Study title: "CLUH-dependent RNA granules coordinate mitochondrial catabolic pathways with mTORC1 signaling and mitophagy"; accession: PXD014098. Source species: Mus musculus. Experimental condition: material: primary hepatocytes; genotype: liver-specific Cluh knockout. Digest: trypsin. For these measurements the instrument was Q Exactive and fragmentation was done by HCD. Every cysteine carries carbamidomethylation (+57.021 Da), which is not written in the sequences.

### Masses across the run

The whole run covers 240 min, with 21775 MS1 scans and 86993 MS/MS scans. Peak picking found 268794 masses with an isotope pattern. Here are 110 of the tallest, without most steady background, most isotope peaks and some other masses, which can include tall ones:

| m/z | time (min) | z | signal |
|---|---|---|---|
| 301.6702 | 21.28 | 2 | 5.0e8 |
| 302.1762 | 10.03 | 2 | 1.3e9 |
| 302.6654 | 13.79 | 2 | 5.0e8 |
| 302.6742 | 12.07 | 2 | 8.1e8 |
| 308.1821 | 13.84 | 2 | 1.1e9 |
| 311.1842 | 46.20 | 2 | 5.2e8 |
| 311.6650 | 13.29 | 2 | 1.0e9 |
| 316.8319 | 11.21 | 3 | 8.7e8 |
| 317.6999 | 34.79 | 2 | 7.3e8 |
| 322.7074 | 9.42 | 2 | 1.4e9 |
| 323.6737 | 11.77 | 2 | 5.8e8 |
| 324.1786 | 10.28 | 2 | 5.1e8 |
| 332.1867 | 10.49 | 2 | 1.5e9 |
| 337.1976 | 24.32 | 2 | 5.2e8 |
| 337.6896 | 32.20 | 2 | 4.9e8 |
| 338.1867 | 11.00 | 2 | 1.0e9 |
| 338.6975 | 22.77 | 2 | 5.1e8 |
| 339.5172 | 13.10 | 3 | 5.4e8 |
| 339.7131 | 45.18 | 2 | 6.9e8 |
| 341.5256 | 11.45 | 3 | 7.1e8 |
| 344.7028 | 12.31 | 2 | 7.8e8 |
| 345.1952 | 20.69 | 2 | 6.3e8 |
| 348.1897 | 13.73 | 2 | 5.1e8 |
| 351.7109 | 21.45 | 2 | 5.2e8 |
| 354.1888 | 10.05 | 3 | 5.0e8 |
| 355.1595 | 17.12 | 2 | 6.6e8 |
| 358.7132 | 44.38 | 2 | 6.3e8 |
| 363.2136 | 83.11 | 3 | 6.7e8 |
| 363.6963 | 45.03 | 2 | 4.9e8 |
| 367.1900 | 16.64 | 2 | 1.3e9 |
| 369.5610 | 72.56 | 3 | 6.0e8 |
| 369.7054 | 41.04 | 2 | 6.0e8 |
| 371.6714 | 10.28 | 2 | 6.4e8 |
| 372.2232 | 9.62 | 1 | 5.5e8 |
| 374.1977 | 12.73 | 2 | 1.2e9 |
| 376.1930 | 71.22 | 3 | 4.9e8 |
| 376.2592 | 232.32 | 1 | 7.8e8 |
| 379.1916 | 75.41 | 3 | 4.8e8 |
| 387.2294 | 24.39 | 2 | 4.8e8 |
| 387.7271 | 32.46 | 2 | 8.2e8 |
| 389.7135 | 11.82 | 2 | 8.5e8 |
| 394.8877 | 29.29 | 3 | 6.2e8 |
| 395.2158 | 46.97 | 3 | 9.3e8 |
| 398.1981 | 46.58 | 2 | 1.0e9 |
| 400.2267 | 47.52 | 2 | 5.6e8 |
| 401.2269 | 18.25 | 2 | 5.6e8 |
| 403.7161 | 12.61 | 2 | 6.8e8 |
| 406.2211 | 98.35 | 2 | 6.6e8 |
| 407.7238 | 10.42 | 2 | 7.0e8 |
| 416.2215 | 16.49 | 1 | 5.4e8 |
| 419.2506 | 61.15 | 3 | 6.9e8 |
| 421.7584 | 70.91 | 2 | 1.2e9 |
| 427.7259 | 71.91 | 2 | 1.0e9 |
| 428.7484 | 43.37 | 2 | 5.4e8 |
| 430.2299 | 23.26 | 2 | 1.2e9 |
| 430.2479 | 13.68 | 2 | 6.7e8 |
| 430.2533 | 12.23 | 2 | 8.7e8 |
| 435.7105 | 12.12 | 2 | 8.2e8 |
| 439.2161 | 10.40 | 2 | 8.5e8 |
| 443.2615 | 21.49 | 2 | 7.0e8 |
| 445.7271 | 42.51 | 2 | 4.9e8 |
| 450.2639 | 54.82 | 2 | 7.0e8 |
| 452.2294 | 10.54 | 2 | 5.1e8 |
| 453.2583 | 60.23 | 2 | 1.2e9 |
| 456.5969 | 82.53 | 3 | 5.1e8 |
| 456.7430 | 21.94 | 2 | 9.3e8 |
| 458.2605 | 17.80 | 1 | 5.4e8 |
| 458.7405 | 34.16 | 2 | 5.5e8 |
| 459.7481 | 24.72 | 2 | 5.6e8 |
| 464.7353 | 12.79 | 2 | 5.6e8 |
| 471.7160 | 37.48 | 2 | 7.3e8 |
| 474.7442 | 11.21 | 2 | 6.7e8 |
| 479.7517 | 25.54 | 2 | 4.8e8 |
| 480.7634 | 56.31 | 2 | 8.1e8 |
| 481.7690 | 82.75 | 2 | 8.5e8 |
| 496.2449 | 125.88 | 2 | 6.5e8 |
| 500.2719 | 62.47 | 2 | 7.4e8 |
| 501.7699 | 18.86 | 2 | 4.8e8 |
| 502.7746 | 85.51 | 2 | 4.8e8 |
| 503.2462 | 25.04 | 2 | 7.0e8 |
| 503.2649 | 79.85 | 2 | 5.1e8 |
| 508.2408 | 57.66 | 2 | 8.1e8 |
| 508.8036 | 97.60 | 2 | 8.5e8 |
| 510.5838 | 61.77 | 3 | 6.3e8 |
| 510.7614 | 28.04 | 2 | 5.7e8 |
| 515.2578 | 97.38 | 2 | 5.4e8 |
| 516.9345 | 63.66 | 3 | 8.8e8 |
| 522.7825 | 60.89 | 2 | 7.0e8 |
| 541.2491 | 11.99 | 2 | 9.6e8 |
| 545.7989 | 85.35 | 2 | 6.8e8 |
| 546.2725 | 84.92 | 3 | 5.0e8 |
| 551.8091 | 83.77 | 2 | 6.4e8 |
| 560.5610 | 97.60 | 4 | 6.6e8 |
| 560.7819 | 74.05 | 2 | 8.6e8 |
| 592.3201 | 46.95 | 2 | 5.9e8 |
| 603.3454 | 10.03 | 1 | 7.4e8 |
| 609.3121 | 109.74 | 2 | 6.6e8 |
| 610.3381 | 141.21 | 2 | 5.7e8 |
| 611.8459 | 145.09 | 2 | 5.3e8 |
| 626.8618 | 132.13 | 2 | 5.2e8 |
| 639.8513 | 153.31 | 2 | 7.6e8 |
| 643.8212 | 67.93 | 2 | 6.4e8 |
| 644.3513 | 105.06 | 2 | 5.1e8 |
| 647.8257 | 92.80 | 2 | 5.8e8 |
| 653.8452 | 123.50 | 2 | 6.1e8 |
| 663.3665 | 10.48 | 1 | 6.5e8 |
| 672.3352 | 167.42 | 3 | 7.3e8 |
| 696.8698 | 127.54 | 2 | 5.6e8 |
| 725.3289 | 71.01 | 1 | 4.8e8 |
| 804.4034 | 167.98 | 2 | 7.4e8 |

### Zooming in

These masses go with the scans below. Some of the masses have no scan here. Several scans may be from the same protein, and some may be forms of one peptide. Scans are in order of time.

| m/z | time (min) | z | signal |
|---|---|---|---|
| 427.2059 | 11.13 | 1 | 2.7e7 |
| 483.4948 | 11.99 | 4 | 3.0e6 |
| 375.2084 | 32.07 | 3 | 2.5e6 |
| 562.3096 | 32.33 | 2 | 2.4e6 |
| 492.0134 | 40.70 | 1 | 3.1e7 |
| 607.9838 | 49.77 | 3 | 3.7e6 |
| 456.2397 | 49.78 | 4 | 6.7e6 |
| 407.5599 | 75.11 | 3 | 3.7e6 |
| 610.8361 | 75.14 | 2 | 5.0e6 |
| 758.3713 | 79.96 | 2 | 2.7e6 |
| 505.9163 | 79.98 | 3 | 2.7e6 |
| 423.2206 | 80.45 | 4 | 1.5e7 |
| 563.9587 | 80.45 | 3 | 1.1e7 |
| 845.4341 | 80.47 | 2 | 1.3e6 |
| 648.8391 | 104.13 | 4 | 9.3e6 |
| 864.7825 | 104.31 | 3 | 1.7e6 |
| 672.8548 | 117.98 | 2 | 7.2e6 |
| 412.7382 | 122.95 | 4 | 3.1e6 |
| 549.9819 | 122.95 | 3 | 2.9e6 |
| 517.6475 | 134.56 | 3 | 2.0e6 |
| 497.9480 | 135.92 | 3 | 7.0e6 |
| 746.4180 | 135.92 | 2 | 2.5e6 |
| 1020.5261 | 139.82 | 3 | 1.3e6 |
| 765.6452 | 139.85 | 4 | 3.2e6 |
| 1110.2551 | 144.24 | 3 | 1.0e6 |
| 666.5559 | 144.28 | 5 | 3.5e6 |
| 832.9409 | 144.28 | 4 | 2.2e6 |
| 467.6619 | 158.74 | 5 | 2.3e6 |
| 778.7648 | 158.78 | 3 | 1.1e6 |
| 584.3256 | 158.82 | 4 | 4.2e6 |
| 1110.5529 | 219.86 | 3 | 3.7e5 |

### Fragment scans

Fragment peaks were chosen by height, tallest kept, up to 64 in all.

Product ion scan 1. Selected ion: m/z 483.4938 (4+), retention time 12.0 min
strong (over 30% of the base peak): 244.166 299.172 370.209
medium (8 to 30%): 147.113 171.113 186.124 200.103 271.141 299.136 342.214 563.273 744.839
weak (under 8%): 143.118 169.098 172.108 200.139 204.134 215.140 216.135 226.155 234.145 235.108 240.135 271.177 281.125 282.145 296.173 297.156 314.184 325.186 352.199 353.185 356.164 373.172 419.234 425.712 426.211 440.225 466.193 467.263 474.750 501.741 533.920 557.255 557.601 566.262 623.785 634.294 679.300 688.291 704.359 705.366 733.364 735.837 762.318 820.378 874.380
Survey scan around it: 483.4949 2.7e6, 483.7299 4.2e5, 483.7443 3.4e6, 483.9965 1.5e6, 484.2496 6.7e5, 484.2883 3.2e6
Matched peaks: none
Candidate peptides: no confident match

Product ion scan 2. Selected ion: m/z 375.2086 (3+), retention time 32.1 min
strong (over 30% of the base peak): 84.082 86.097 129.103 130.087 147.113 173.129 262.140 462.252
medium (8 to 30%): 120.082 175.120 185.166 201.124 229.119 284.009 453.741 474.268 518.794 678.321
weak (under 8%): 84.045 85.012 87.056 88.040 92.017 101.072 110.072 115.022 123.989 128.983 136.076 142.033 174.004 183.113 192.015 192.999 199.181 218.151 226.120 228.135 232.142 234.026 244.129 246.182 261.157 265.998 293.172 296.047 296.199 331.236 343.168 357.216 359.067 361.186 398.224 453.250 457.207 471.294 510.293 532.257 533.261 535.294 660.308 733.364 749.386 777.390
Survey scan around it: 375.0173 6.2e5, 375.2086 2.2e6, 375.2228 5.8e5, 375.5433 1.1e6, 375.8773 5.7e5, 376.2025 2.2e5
Matched peaks: 147.113 y1, 173.129 a2, 129.103 y1-H2O, 86.097 immonium L/I, 462.252 y7^2+, 84.082 immonium K-NH3, 130.087 y1-NH3, 453.741 y7-NH3^2+, 201.124 b2, 518.794 y8^2+, 136.076 immonium Y, 453.250 y7-H2O^2+, 246.182 y2, 777.390 b6, 101.072 immonium Q, 84.045 immonium E-H2O, 183.113 b2-H2O, 510.293 y4, 398.224 y6^2+
Candidate peptides:
* SLQREYTVK | 0.99
Protein: Serum amyloid P-component (Apcs, P12246)

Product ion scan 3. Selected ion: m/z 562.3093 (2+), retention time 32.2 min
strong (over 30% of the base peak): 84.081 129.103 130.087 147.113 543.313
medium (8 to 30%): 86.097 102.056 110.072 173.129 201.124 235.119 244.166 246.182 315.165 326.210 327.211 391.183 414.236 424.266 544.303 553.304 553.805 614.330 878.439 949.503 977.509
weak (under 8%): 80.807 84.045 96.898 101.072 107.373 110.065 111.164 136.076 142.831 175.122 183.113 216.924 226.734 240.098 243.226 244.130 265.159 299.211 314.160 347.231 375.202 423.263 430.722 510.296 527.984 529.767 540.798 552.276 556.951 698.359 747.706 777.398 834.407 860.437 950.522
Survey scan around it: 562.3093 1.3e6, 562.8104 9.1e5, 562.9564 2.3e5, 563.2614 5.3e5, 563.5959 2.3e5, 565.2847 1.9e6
The same neutral mass as scan 2, at another charge and at about the same time. Shared peaks include scan 2's b2, b6, y1, y2 and y4.
Matched peaks: 129.103 y1-H2O, 147.113 y1, 84.081 immonium K-NH3, 130.087 y1-NH3, 878.439 b7, 173.129 a2, 977.509 b8, 86.097 immonium L/I, 246.182 y2, 553.805 precursor-H2O^2+ M+1, 553.304 precursor-H2O^2+, 201.124 b2, 614.330 b5, 102.056 immonium E, 860.437 b7-H2O, 777.398 b6, 136.076 immonium Y, 510.296 y4, 84.045 immonium E-H2O, 347.231 y3, 101.072 immonium Q, 183.113 b2-H2O, 430.722 b7-H2O^2+
Candidate peptides:
* SLQREYTVK | 0.99
Protein: Serum amyloid P-component (Apcs, P12246)

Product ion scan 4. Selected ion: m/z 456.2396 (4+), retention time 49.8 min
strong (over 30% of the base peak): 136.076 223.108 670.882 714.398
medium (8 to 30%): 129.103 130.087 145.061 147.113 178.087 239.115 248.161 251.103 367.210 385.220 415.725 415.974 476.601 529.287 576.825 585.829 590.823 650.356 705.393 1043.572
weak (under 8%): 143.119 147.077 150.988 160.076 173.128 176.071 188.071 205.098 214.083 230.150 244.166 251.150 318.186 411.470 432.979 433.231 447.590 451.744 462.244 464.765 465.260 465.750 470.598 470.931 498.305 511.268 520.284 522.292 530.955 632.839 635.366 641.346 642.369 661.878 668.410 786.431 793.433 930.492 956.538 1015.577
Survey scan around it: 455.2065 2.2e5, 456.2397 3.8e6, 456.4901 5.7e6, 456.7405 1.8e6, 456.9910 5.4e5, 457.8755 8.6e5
Matched peaks: 223.108 int(SY-CO), 714.398 y12^2+, 136.076 immonium Y, 670.882 y11^2+, 585.829 y9^2+, 385.220 y3, 705.393 y12-H2O^2+, 476.601 y12^3+, 248.161 y2, 129.103 y1-H2O, 251.103 int(SY), 576.825 y9-H2O^2+, 529.287 y8^2+, 367.210 y3-H2O, 147.113 y1, 145.061 b2, 130.087 y1-NH3, 239.115 int(HT), 530.955 y13^3+, 642.369 y10^2+, 661.878 y11-H2O^2+, 251.150 int(HI), 318.186 y5^2+, 498.305 y4, 635.366 y5, 214.083 b3-H2O, 447.590 y11^3+, 230.150 y2-H2O, 464.765 y7^2+, 520.284 y8-H2O^2+
Candidate peptides:
* GSSYSGLLERHHIHTK | 0.99
Protein: NAD kinase 2, mitochondrial (Nadk2, Q8C5H8)

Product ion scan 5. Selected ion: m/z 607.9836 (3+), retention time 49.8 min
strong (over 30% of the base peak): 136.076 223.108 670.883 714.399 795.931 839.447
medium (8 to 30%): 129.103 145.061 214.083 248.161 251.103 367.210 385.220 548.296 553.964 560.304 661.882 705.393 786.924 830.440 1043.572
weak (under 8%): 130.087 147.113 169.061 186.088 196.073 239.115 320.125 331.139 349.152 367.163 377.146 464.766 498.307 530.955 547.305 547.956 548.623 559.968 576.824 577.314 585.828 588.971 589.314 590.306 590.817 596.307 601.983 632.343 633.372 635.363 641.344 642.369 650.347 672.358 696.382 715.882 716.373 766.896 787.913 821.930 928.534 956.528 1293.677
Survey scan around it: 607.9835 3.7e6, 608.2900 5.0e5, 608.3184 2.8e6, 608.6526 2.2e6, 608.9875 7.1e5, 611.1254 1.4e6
Same neutral mass as scan 4, at another charge and at about the same time. The peaks in common include that scan's y4, y5, y7^2+, y9^2+, y10^2+, y11^2+, y12^2+ and y13^3+.
Matched peaks: 714.399 y12^2+, 839.447 y14^2+, 795.931 y13^2+, 670.883 y11^2+, 136.076 immonium Y, 223.108 int(SY-CO), 214.083 b3-H2O, 385.220 y3, 705.393 y12-H2O^2+, 129.103 y1-H2O, 145.061 b2, 786.924 y13-H2O^2+, 830.440 y14-H2O^2+, 251.103 int(SY), 248.161 y2, 367.210 y3-H2O, 661.882 y11-H2O^2+, 585.828 y9^2+, 601.983 precursor-H2O^3+, 498.307 y4, 464.766 y7^2+, 147.113 y1, 577.314 y9-NH3^2+, 559.968 y14^3+, 130.087 y1-NH3, 576.824 y9-H2O^2+, 642.369 y10^2+, 239.115 int(HT), 635.363 y5, 530.955 y13^3+, 377.146 b4-H2O, 633.372 y10-H2O^2+
Candidate peptides:
* GSSYSGLLERHHIHTK | 0.99
Protein: NAD kinase 2, mitochondrial (Nadk2, Q8C5H8)

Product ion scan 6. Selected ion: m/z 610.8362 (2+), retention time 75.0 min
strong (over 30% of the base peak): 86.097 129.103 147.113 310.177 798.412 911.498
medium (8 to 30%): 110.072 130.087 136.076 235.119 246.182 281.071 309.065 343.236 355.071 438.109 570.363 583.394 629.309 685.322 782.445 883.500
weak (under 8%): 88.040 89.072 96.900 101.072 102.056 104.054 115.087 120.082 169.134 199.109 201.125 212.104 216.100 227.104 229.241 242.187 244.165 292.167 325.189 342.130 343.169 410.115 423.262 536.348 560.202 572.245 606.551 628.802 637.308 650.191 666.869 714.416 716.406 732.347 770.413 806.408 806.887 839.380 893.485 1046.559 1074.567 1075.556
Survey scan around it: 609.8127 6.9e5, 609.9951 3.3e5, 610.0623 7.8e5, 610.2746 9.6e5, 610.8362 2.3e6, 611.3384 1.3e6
Matched peaks: 129.103 y1-H2O, 86.097 immonium L/I, 147.113 y1, 911.498 b8, 310.177 y2, 798.412 b7, 136.076 immonium Y, 130.087 y1-NH3, 883.500 a8, 685.322 b6, 1074.567 b9, 572.245 b5, 292.167 y2-H2O, 423.262 y3, 102.056 immonium E, 343.169 b6^2+, 893.485 b8-H2O, 88.040 immonium D, 770.413 a7, 536.348 y4
Candidate peptides:
* GRDNELLIYK | 0.99
Protein: Serum amyloid P-component (Apcs, P12246)

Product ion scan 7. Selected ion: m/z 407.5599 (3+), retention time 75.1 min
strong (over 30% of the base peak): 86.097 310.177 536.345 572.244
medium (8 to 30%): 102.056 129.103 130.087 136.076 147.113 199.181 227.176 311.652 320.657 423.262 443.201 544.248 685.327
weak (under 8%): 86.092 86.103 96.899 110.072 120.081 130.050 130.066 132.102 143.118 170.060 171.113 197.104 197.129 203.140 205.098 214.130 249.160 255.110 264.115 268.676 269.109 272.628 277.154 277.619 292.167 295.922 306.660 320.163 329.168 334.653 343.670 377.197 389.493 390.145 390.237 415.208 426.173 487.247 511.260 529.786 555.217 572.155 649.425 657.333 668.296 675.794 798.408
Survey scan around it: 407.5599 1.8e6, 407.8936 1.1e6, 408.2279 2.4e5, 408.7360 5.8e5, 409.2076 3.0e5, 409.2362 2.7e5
The same neutral mass as scan 6, at another charge and at about the same time. Recurring here: scan 6's b5, b6, b7, y1, y2, y3 and y4.
Matched peaks: 86.097 immonium L/I, 572.244 b5, 310.177 y2, 536.345 y4, 147.113 y1, 129.103 y1-H2O, 136.076 immonium Y, 423.262 y3, 544.248 a5, 443.201 b4, 685.327 b6, 199.181 int(LL-CO), 130.087 y1-NH3, 227.176 int(LL), 102.056 immonium E, 249.160 int(IY-CO), 292.167 y2-H2O, 657.333 a6, 649.425 y5, 555.217 b5-NH3, 426.173 b4-NH3, 798.408 b7, 668.296 b6-NH3, 197.104 b2-NH3, 277.154 int(IY), 214.130 b2, 268.676 y4^2+, 277.619 b5-H2O^2+, 415.208 a4, 390.237 int(LIY), 334.653 b6-NH3^2+
Candidate peptides:
* GRDNELLIYK | 0.99
Protein: Serum amyloid P-component (Apcs, P12246)

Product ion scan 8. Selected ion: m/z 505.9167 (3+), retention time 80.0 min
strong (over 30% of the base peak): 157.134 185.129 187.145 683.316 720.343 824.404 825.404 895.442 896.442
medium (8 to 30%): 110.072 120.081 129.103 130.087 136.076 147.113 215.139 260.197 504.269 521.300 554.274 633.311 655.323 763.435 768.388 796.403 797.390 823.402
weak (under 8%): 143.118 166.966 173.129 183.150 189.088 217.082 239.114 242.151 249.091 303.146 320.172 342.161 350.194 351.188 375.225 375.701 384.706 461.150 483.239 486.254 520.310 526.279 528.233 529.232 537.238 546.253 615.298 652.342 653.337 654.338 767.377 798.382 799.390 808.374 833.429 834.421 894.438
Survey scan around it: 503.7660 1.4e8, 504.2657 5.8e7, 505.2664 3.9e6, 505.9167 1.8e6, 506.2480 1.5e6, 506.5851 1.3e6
Matched peaks: 683.316 b5, 720.343 y6, 147.113 y1, 129.103 y1-H2O, 260.197 y2, 136.076 immonium Y, 554.274 b4, 633.311 y5, 130.087 y1-NH3, 655.323 a5, 796.403 b6, 504.269 y4, 461.150 int(SEED), 833.429 y7, 483.239 b3, 615.298 y5-H2O, 320.172 b2, 342.161 b5^2+, 486.254 y4-H2O, 303.146 b2-NH3, 375.225 y3, 526.279 a4
Candidate peptides:
* YRYAELSEEDLK | 0.99
Protein: NAD kinase 2, mitochondrial (Nadk2, Q8C5H8)

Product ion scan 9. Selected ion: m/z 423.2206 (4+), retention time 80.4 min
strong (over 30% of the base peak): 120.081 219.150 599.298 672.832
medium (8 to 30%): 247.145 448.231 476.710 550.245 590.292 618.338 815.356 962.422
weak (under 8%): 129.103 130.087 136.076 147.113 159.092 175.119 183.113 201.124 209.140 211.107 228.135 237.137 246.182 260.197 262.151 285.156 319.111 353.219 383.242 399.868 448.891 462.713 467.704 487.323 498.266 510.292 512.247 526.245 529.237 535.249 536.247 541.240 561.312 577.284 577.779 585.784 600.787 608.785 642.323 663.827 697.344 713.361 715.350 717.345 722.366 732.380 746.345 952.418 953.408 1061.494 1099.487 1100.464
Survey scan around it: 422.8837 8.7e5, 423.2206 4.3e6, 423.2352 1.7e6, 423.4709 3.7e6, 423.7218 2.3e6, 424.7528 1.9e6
Matched peaks: 120.081 immonium F, 219.150 a2, 599.298 y10^2+, 672.832 y11^2+, 247.145 b2, 590.292 y10-H2O^2+, 383.242 y3, 663.827 y11-H2O^2+, 722.366 y12^2+, 246.182 y2, 147.113 y1, 129.103 y1-H2O, 130.087 y1-NH3, 237.137 int(HV), 448.891 y11^3+, 399.868 y10^3+, 713.361 y12-H2O^2+, 209.140 int(HV-CO), 498.266 y4
Candidate peptides:
* VFVFPRESETDHVK | 0.99
Protein: Serum amyloid P-component (Apcs, P12246)

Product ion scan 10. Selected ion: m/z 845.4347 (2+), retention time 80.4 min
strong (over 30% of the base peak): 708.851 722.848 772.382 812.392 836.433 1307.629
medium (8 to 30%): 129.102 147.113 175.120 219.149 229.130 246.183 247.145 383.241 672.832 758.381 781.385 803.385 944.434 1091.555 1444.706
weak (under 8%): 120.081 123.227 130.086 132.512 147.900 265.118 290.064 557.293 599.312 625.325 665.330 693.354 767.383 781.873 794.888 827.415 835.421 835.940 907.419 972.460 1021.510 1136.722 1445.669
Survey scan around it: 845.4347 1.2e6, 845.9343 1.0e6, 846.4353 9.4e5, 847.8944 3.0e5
The same neutral mass as scan 9, in a different charge state and at about the same time. The peaks in common include that scan's b2, y1, y2, y3 and y11^2+.
Matched peaks: 722.848 b12^2+, 1307.629 b11, 836.433 precursor-H2O^2+, 772.382 b13^2+, 383.241 y3, 129.102 y1-H2O, 247.145 b2, 147.113 y1, 672.832 y11^2+, 1091.555 b9, 246.183 y2, 944.434 y8, 219.149 a2, 130.086 y1-NH3, 599.312 y5, 120.081 immonium F
Candidate peptides:
* VFVFPRESETDHVK | 0.99
Protein: Serum amyloid P-component (Apcs, P12246)

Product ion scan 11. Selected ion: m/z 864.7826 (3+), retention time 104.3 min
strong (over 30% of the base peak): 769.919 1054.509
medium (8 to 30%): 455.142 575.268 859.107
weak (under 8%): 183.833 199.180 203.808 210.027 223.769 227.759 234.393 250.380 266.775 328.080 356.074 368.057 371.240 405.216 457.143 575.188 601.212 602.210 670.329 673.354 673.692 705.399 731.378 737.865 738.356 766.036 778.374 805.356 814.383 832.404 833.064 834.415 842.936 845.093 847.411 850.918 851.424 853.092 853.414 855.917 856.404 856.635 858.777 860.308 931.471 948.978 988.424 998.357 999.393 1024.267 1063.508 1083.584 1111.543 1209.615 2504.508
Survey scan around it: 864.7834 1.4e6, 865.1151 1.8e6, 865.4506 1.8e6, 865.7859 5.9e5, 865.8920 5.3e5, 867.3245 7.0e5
Matched peaks: 769.919 y14^2+, 1054.509 b9, 859.107 precursor-NH3^3+, 670.329 b11^2+, 858.777 precursor-H2O^3+, 1111.543 b20^2+, 705.399 y13^2+, 931.471 y17^2+, 1209.615 b22^2+, 731.378 b6, 778.374 b13^2+, 371.240 y3
Candidate peptides:
* AFNIERAHDERSEASGPQLLPVR | 0.90
Protein: NAD kinase 2, mitochondrial (Nadk2, Q8C5H8)

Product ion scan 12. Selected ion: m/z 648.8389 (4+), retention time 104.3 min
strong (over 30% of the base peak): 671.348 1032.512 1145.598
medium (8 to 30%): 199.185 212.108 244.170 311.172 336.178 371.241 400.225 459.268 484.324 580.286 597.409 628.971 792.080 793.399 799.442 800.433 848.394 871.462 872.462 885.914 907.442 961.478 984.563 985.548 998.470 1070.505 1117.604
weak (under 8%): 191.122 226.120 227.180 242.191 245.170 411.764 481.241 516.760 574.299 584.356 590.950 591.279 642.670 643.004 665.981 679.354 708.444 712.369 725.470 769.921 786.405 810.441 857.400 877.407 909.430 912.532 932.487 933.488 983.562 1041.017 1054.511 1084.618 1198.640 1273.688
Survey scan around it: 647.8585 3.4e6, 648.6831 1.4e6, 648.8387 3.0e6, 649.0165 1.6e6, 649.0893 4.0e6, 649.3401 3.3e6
Same neutral mass as scan 11, at another charge and at about the same time. The peaks in common include scan 11's b9, y3 and y14^2+.
Matched peaks: 885.914 b16^2+, 371.241 y3, 998.470 b18^2+, 597.409 y5, 848.394 b15-H2O^2+, 484.324 y4, 792.080 y21^3+, 1054.511 b9, 665.981 b18^3+, 725.470 y6, 857.400 b15^2+, 591.279 b16^3+ M+1, 877.407 b16-NH3^2+, 708.444 y6-NH3, 411.764 y7^2+, 769.921 y14^2+, 590.950 b16^3+
Candidate peptides:
* AFNIERAHDERSEASGPQLLPVR | 0.90
Protein: NAD kinase 2, mitochondrial (Nadk2, Q8C5H8)

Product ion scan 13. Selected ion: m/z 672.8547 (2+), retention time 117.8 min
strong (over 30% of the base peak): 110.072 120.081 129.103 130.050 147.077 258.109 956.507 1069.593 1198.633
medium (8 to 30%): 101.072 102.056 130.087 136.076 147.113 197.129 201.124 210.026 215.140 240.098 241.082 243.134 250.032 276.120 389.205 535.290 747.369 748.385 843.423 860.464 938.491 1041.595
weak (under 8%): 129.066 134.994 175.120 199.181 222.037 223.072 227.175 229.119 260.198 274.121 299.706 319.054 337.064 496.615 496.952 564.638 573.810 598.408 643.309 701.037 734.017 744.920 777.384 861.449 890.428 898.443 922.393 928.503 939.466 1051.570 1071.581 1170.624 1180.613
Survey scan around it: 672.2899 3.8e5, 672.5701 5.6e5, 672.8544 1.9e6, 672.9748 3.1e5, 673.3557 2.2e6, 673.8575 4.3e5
Matched peaks: 147.077 y1, 258.109 y2-H2O, 956.507 b8, 130.050 y1-NH3, 1069.593 b9, 1198.633 b10, 843.423 b7, 215.140 int(EL-CO), 276.120 y2, 102.056 a1, 243.134 int(EL), 938.491 b8-H2O, 201.124 int(TV), 1041.595 a9, 101.072 immonium Q, 389.205 y3, 129.066 y1-H2O, 199.181 int(IL-CO), 643.309 b5, 227.175 int(IL)
Candidate peptides:
* EDELRTVILEQ | 0.99
Protein: NAD kinase 2, mitochondrial (Nadk2, Q8C5H8)

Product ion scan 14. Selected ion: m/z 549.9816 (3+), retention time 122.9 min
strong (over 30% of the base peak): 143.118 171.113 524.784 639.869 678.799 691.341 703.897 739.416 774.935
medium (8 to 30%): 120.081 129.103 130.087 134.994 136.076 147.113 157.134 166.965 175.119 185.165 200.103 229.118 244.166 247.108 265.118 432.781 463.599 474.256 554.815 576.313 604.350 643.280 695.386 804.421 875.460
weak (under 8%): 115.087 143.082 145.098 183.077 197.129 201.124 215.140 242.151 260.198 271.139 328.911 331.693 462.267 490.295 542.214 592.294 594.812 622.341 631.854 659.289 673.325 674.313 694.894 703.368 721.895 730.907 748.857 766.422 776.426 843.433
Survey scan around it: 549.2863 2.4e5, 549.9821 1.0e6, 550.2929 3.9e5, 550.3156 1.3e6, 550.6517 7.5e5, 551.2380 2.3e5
Matched peaks: 739.416 y13^2+, 639.869 y11^2+, 774.935 y14^2+, 171.113 b2, 143.118 a2, 703.897 y12^2+, 604.350 y10^2+, 695.386 y12-NH3^2+, 432.781 y7^2+, 175.119 y1, 200.103 int(AQ), 554.815 y9^2+, 229.118 int(VE), 271.139 int(AAQ), 201.124 int(VE-CO), 730.907 y13-NH3^2+, 490.295 y8^2+, 242.151 b3, 143.082 int(AA), 115.087 int(AA-CO), 766.422 y14-NH3^2+, 694.894 y12-H2O^2+
Candidate peptides:
* VAAQAVEDVLHIARR | 0.99
Protein: NAD kinase 2, mitochondrial (Nadk2, Q8C5H8)

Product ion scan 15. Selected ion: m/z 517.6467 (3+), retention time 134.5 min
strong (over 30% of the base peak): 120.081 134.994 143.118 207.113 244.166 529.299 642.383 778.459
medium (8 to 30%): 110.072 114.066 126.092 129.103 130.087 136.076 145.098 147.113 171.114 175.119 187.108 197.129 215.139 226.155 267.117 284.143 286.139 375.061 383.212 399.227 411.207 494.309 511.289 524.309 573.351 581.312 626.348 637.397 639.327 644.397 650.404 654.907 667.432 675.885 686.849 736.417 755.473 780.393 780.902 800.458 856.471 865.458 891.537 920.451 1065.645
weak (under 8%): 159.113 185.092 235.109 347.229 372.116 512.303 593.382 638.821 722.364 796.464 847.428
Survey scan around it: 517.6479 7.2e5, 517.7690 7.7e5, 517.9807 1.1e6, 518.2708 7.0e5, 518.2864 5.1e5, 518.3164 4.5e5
Matched peaks: none
Candidate peptides: no confident match

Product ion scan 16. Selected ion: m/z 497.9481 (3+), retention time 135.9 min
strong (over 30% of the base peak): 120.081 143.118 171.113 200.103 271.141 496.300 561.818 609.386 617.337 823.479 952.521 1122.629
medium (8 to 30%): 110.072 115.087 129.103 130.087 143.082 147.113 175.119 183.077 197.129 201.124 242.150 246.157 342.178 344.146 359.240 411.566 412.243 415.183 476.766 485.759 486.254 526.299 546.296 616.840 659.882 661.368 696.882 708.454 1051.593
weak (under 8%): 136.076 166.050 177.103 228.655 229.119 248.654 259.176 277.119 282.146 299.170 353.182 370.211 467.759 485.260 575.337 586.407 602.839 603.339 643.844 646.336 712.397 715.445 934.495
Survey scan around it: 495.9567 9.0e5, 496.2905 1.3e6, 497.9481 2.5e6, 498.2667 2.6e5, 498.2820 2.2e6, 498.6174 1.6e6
Against scan 14, the neutral mass is about 156.10 Da lighter. Recurring here: scan 14's b2, b3 and y1. Shifted by that mass, divided by the ion's charge: that scan's y8^2+ to 412.243 (y7^2+ here), y9^2+ to 476.766 (y8^2+ here), y10^2+ to 526.299 (y9^2+ here), y11^2+ to 561.818 (y10^2+ here), y13^2+ to 661.368 (y12^2+ here).
Matched peaks: 143.118 a2, 171.113 b2, 952.521 y8, 496.300 y4, 561.818 y10^2+, 200.103 int(AQ), 609.386 y5, 271.141 int(AAQ), 617.337 y11-NH3^2+, 823.479 y7, 1122.629 y10, 1051.593 y9, 526.299 y9^2+, 476.766 y8^2+, 708.454 y6, 359.240 y3, 616.840 y11-H2O^2+, 175.119 y1, 242.150 b3, 110.072 immonium H, 246.157 y2, 661.368 y12^2+, 143.082 int(AA), 412.243 y7^2+, 201.124 int(VE-CO), 344.146 int(VED), 696.882 y13^2+, 115.087 int(AA-CO), 342.178 int(AAQA), 415.183 int(AVED), 467.759 y8-H2O^2+, 229.119 int(VE), 248.654 y4^2+, 370.211 b4, 353.182 b4-NH3, 299.170 int(QAV)
Candidate peptides:
* VAAQAVEDVLHIAR | 0.99
Protein: NAD kinase 2, mitochondrial (Nadk2, Q8C5H8)

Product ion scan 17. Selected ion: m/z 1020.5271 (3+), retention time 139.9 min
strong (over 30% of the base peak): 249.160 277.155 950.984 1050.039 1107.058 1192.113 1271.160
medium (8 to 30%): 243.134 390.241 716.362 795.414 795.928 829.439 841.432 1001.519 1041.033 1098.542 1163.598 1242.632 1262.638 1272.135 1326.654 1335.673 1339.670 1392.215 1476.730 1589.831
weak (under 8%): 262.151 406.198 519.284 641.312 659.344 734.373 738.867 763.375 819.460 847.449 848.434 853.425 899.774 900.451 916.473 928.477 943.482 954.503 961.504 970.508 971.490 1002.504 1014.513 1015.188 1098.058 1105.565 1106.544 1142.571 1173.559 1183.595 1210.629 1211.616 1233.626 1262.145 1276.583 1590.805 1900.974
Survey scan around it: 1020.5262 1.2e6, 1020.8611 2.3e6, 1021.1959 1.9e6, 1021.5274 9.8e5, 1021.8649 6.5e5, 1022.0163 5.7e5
Matched peaks: 1050.039 y18^2+, 1107.058 y19^2+, 277.155 b2, 1192.113 y21^2+, 950.984 y16^2+, 1271.160 y23^2+, 249.160 a2, 795.414 y13^2+, 1335.673 y24^2+, 841.432 y7, 1242.632 y22^2+, 1262.638 y23-NH3^2+, 1392.215 y25^2+, 1589.831 y13, 390.241 b3, 1041.033 y18-H2O^2+, 1001.519 y17^2+, 1098.542 y19-NH3^2+, 1339.670 y11, 243.134 int(LE), 716.362 b7-H2O, 1476.730 y12, 1326.654 y24-H2O^2+, 1163.598 y20^2+, 829.439 b8-H2O, 954.503 y8, 1210.629 y10, 1098.058 y19-H2O^2+, 734.373 b7, 1900.974 y16, 961.504 b9, 519.284 b4, 847.449 b8, 641.312 y5, 262.151 y2, 943.482 b9-H2O, 1142.571 b11-NH3, 738.867 y12^2+, 659.344 b6-H2O, 1262.145 y23-H2O^2+, 406.198 int(YLE), 916.473 b17-H2O^2+, 1014.513 precursor-H2O^3+, 819.460 a8, 1183.595 y21-NH3^2+, 1233.626 y22-H2O^2+, 928.477 y25^3+
Candidate peptides:
* LYLEGTGINPTPVDLHEQQLSLNQHSR | 0.99
Protein: NAD kinase 2, mitochondrial (Nadk2, Q8C5H8)

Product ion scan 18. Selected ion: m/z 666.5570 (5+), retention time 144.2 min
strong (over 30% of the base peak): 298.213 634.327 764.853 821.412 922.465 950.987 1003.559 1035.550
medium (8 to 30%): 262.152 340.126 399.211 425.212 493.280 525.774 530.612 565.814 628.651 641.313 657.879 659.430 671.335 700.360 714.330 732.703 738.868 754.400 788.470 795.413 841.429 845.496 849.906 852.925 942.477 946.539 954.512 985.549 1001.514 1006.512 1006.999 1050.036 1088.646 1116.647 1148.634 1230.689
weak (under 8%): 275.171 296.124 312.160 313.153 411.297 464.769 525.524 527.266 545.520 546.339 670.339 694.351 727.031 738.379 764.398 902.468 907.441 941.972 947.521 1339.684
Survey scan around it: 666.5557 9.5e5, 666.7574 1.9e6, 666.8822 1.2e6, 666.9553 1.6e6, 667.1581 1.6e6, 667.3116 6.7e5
Relative to scan 17, the neutral mass is about 269.19 Da heavier. Shared peaks include that scan's y7, y8, y11, y12^2+, y13^2+, y16^2+, y17^2+ and y18^2+. Shifted by that mass: that scan's b2 to 546.339 (b4 here), b3 to 659.430 (b5 here), b4 to 788.470 (b6 here), b7 to 1003.559 (b9 here), b8 to 1116.647 (b10 here).
Matched peaks: 950.987 y16^2+, 1003.559 b9, 634.327 y16^3+, 841.429 y7, 1116.647 b10, 788.470 b6, 700.360 y18^3+, 1230.689 b11, 493.280 b9-H2O^2+, 641.313 y5, 852.925 y14^2+, 659.430 b5, 946.539 b8, 795.413 y13^2+, 942.477 y16-NH3^2+, 738.868 y12^2+, 954.512 y8, 1088.646 a10, 1001.514 y17^2+, 530.612 y13^3+, 845.496 b7, 754.400 y6, 985.549 b9-H2O, 399.211 y3, 1050.036 y18^2+, 262.152 y2, 464.769 b8-H2O^2+, 313.153 int(NPT), 902.468 y15^2+, 738.379 y19^3+, 546.339 b4, 527.266 y4, 1339.684 y11, 941.972 y16-H2O^2+, 670.339 y11^2+
Candidate peptides:
* IRLYLEGTGINPTPVDLHEQQLSLNQHSR | 0.99
Protein: NAD kinase 2, mitochondrial (Nadk2, Q8C5H8)
Likely interfering peptide: ALLLTGDFVQAGK/2 at m/z 666.88, with 275.171 y3, 298.213 b3, 411.297 b4, 764.398 y7, 821.412 y8, 922.465 y9, 1035.550 y10, 1148.634 y11

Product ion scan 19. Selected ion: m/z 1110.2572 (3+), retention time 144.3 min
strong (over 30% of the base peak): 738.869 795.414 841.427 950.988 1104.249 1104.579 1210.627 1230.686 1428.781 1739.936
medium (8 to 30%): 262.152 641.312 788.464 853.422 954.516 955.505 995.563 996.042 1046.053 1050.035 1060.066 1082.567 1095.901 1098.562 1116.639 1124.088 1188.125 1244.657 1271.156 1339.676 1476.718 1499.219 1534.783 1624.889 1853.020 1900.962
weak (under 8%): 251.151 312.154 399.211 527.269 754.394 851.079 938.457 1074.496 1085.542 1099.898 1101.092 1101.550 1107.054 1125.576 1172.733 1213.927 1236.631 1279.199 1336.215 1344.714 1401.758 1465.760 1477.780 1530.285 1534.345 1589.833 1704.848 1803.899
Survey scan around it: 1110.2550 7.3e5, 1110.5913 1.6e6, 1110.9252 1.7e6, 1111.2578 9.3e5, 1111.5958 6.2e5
Same neutral mass as scan 18, in a different charge state and at about the same time. Shared peaks include scan 18's y6, y7, y8, y11, y12^2+, y13^2+, y16^2+ and y18^2+.
Matched peaks: 1104.579 precursor-NH3^3+, 795.414 y13^2+, 1739.936 b16, 950.988 y16^2+, 1230.686 b11, 1104.249 precursor-H2O^3+, 1210.627 y10, 841.427 y7, 738.869 y12^2+, 1428.781 b13, 1339.676 y11, 1060.066 b19^2+, 954.516 y8, 1050.035 y18^2+, 641.312 y5, 1082.567 y9, 1188.125 b21^2+, 1244.657 b22^2+, 1476.718 y12, 1116.639 b10, 1900.962 y16, 1124.088 b20^2+, 1853.020 b17, 262.152 y2, 1271.156 y23^2+, 788.464 b6, 1624.889 b15, 1098.562 y19-NH3^2+, 399.211 y3, 1344.714 b24^2+, 1107.054 y19^2+, 754.394 y6, 1465.760 b26^2+, 527.269 y4, 1530.285 y27^2+, 312.154 y5-H2O^2+, 1704.848 y14, 1401.758 b25^2+, 1803.899 y15, 251.151 int(LH), 1336.215 b24-NH3^2+, 1589.833 y13
Candidate peptides:
* IRLYLEGTGINPTPVDLHEQQLSLNQHSR | 0.99
Protein: NAD kinase 2, mitochondrial (Nadk2, Q8C5H8)

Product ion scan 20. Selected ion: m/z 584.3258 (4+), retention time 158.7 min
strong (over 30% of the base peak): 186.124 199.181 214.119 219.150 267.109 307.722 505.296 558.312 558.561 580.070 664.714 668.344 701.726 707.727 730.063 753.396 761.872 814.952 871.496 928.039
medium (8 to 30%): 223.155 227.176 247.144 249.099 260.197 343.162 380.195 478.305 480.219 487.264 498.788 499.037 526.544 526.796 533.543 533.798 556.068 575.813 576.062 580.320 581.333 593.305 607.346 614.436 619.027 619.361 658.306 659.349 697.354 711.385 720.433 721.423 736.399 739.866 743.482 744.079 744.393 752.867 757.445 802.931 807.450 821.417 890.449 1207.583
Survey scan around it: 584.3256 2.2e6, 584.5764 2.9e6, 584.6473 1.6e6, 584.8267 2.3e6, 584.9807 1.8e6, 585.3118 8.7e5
Matched peaks: 186.124 a2, 871.496 y15^2+, 664.714 y17^3+, 707.727 y18^3+, 307.722 y5^2+, 814.952 y14^2+, 928.039 y16^2+, 505.296 y13^3+, 199.181 int(II-CO), 267.109 int(EH), 580.070 precursor-NH3^4+, 730.063 b19^3+, 214.119 b2, 580.320 b10-H2O^2+, 249.099 int(EH-H2O), 739.866 b13^2+, 480.219 b4, 581.333 y15^3+, 619.361 y16^3+ M+1, 614.436 y5, 757.445 y13^2+, 659.349 b17^3+, 743.482 y6, 499.037 y17^4+ M+1, 380.195 int(EHI), 227.176 int(II), 593.305 b5, 498.788 y17^4+, 821.417 b7, 619.027 y16^3+, 343.162 b3
Candidate peptides:
* NVEHIIDSLRDEGIEVRLVK | 0.99
Protein: NAD kinase 2, mitochondrial (Nadk2, Q8C5H8)

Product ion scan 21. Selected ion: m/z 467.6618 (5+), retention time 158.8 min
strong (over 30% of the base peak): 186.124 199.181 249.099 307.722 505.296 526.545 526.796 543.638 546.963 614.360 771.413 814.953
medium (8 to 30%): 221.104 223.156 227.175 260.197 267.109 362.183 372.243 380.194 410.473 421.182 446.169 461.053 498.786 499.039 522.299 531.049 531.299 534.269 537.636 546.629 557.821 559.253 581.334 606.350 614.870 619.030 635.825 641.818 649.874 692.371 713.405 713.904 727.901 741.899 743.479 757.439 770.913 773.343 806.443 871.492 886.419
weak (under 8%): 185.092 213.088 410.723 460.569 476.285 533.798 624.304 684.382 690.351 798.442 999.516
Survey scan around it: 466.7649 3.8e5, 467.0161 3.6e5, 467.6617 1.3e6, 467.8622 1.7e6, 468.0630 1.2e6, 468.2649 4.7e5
Same neutral mass as scan 20, in a different charge state and at about the same time. Shared peaks include that scan's y5^2+, y6, y13^2+, y13^3+, y14^2+, y15^2+, y15^3+ and y16^3+.
Matched peaks: 543.638 y14^3+, 505.296 y13^3+, 307.722 y5^2+, 186.124 a2, 814.953 y14^2+, 581.334 y15^3+, 743.479 y6, 619.030 y16^3+, 757.439 y13^2+, 372.243 y6^2+, 871.492 y15^2+, 380.194 int(EHI), 806.443 y14-NH3^2+, 362.183 int(EHI-H2O), 476.285 y12^3+
Candidate peptides:
* NVEHIIDSLRDEGIEVRLVK | 0.90
Protein: NAD kinase 2, mitochondrial (Nadk2, Q8C5H8)

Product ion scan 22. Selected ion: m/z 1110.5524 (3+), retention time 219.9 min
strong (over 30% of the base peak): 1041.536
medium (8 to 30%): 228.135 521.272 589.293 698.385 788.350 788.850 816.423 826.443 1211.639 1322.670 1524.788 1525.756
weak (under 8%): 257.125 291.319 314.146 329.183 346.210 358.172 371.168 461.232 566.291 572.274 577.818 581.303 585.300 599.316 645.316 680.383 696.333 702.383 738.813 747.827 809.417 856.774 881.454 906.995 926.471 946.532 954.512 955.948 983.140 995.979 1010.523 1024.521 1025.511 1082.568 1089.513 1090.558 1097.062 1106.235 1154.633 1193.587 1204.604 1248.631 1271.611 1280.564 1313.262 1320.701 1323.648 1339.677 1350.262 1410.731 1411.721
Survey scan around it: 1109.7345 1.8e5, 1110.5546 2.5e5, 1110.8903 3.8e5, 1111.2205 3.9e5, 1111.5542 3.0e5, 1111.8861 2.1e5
Matched peaks: none
Candidate peptides: unassigned

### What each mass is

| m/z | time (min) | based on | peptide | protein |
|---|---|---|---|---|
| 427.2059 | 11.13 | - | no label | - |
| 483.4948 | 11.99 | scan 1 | no label | - |
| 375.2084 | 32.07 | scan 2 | SLQREYTVK | Apcs |
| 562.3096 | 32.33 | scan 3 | SLQREYTVK | Apcs |
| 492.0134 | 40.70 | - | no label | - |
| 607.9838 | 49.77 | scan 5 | GSSYSGLLERHHIHTK | Nadk2 |
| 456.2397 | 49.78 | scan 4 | GSSYSGLLERHHIHTK | Nadk2 |
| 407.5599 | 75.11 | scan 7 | GRDNELLIYK | Apcs |
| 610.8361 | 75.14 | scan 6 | GRDNELLIYK | Apcs |
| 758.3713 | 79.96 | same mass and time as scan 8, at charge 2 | YRYAELSEEDLK | Nadk2 |
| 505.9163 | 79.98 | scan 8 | YRYAELSEEDLK | Nadk2 |
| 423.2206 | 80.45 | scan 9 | VFVFPRESETDHVK | Apcs |
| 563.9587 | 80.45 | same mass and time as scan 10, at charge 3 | VFVFPRESETDHVK | Apcs |
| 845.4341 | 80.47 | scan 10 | VFVFPRESETDHVK | Apcs |
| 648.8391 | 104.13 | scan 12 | AFNIERAHDERSEASGPQLLPVR | Nadk2 |
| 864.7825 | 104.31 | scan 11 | AFNIERAHDERSEASGPQLLPVR | Nadk2 |
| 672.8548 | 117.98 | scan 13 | EDELRTVILEQ | Nadk2 |
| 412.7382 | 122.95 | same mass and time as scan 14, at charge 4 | VAAQAVEDVLHIARR | Nadk2 |
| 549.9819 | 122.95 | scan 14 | VAAQAVEDVLHIARR | Nadk2 |
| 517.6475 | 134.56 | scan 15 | no label | - |
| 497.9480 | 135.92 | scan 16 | VAAQAVEDVLHIAR | Nadk2 |
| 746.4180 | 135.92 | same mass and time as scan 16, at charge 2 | VAAQAVEDVLHIAR | Nadk2 |
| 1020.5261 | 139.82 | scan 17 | LYLEGTGINPTPVDLHEQQLSLNQHSR | Nadk2 |
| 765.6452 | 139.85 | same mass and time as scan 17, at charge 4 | LYLEGTGINPTPVDLHEQQLSLNQHSR | Nadk2 |
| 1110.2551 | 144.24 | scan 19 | IRLYLEGTGINPTPVDLHEQQLSLNQHSR | Nadk2 |
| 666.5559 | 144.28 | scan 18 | IRLYLEGTGINPTPVDLHEQQLSLNQHSR | Nadk2 |
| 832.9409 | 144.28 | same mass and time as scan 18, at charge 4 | IRLYLEGTGINPTPVDLHEQQLSLNQHSR | Nadk2 |
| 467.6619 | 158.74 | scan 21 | NVEHIIDSLRDEGIEVRLVK | Nadk2 |
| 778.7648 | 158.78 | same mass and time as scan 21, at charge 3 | NVEHIIDSLRDEGIEVRLVK | Nadk2 |
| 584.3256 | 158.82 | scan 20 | NVEHIIDSLRDEGIEVRLVK | Nadk2 |
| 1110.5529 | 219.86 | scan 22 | no label | - |

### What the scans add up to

- Scans 2, 3, 6, 7, 9 and 10: 3 peptides of Serum amyloid P-component (Apcs, P12246). These scans cover residues 28-41, 76-85 and 138-146 of its 224 residues.
- Scans 4, 5, 8, 11, 12, 13, 14, 16, 17, 18, 19, 20 and 21: 9 peptides of NAD kinase 2, mitochondrial (Nadk2, Q8C5H8). These scans cover residues 75-86, 93-128, 210-261, 336-350 and 442-452 of its 452 residues.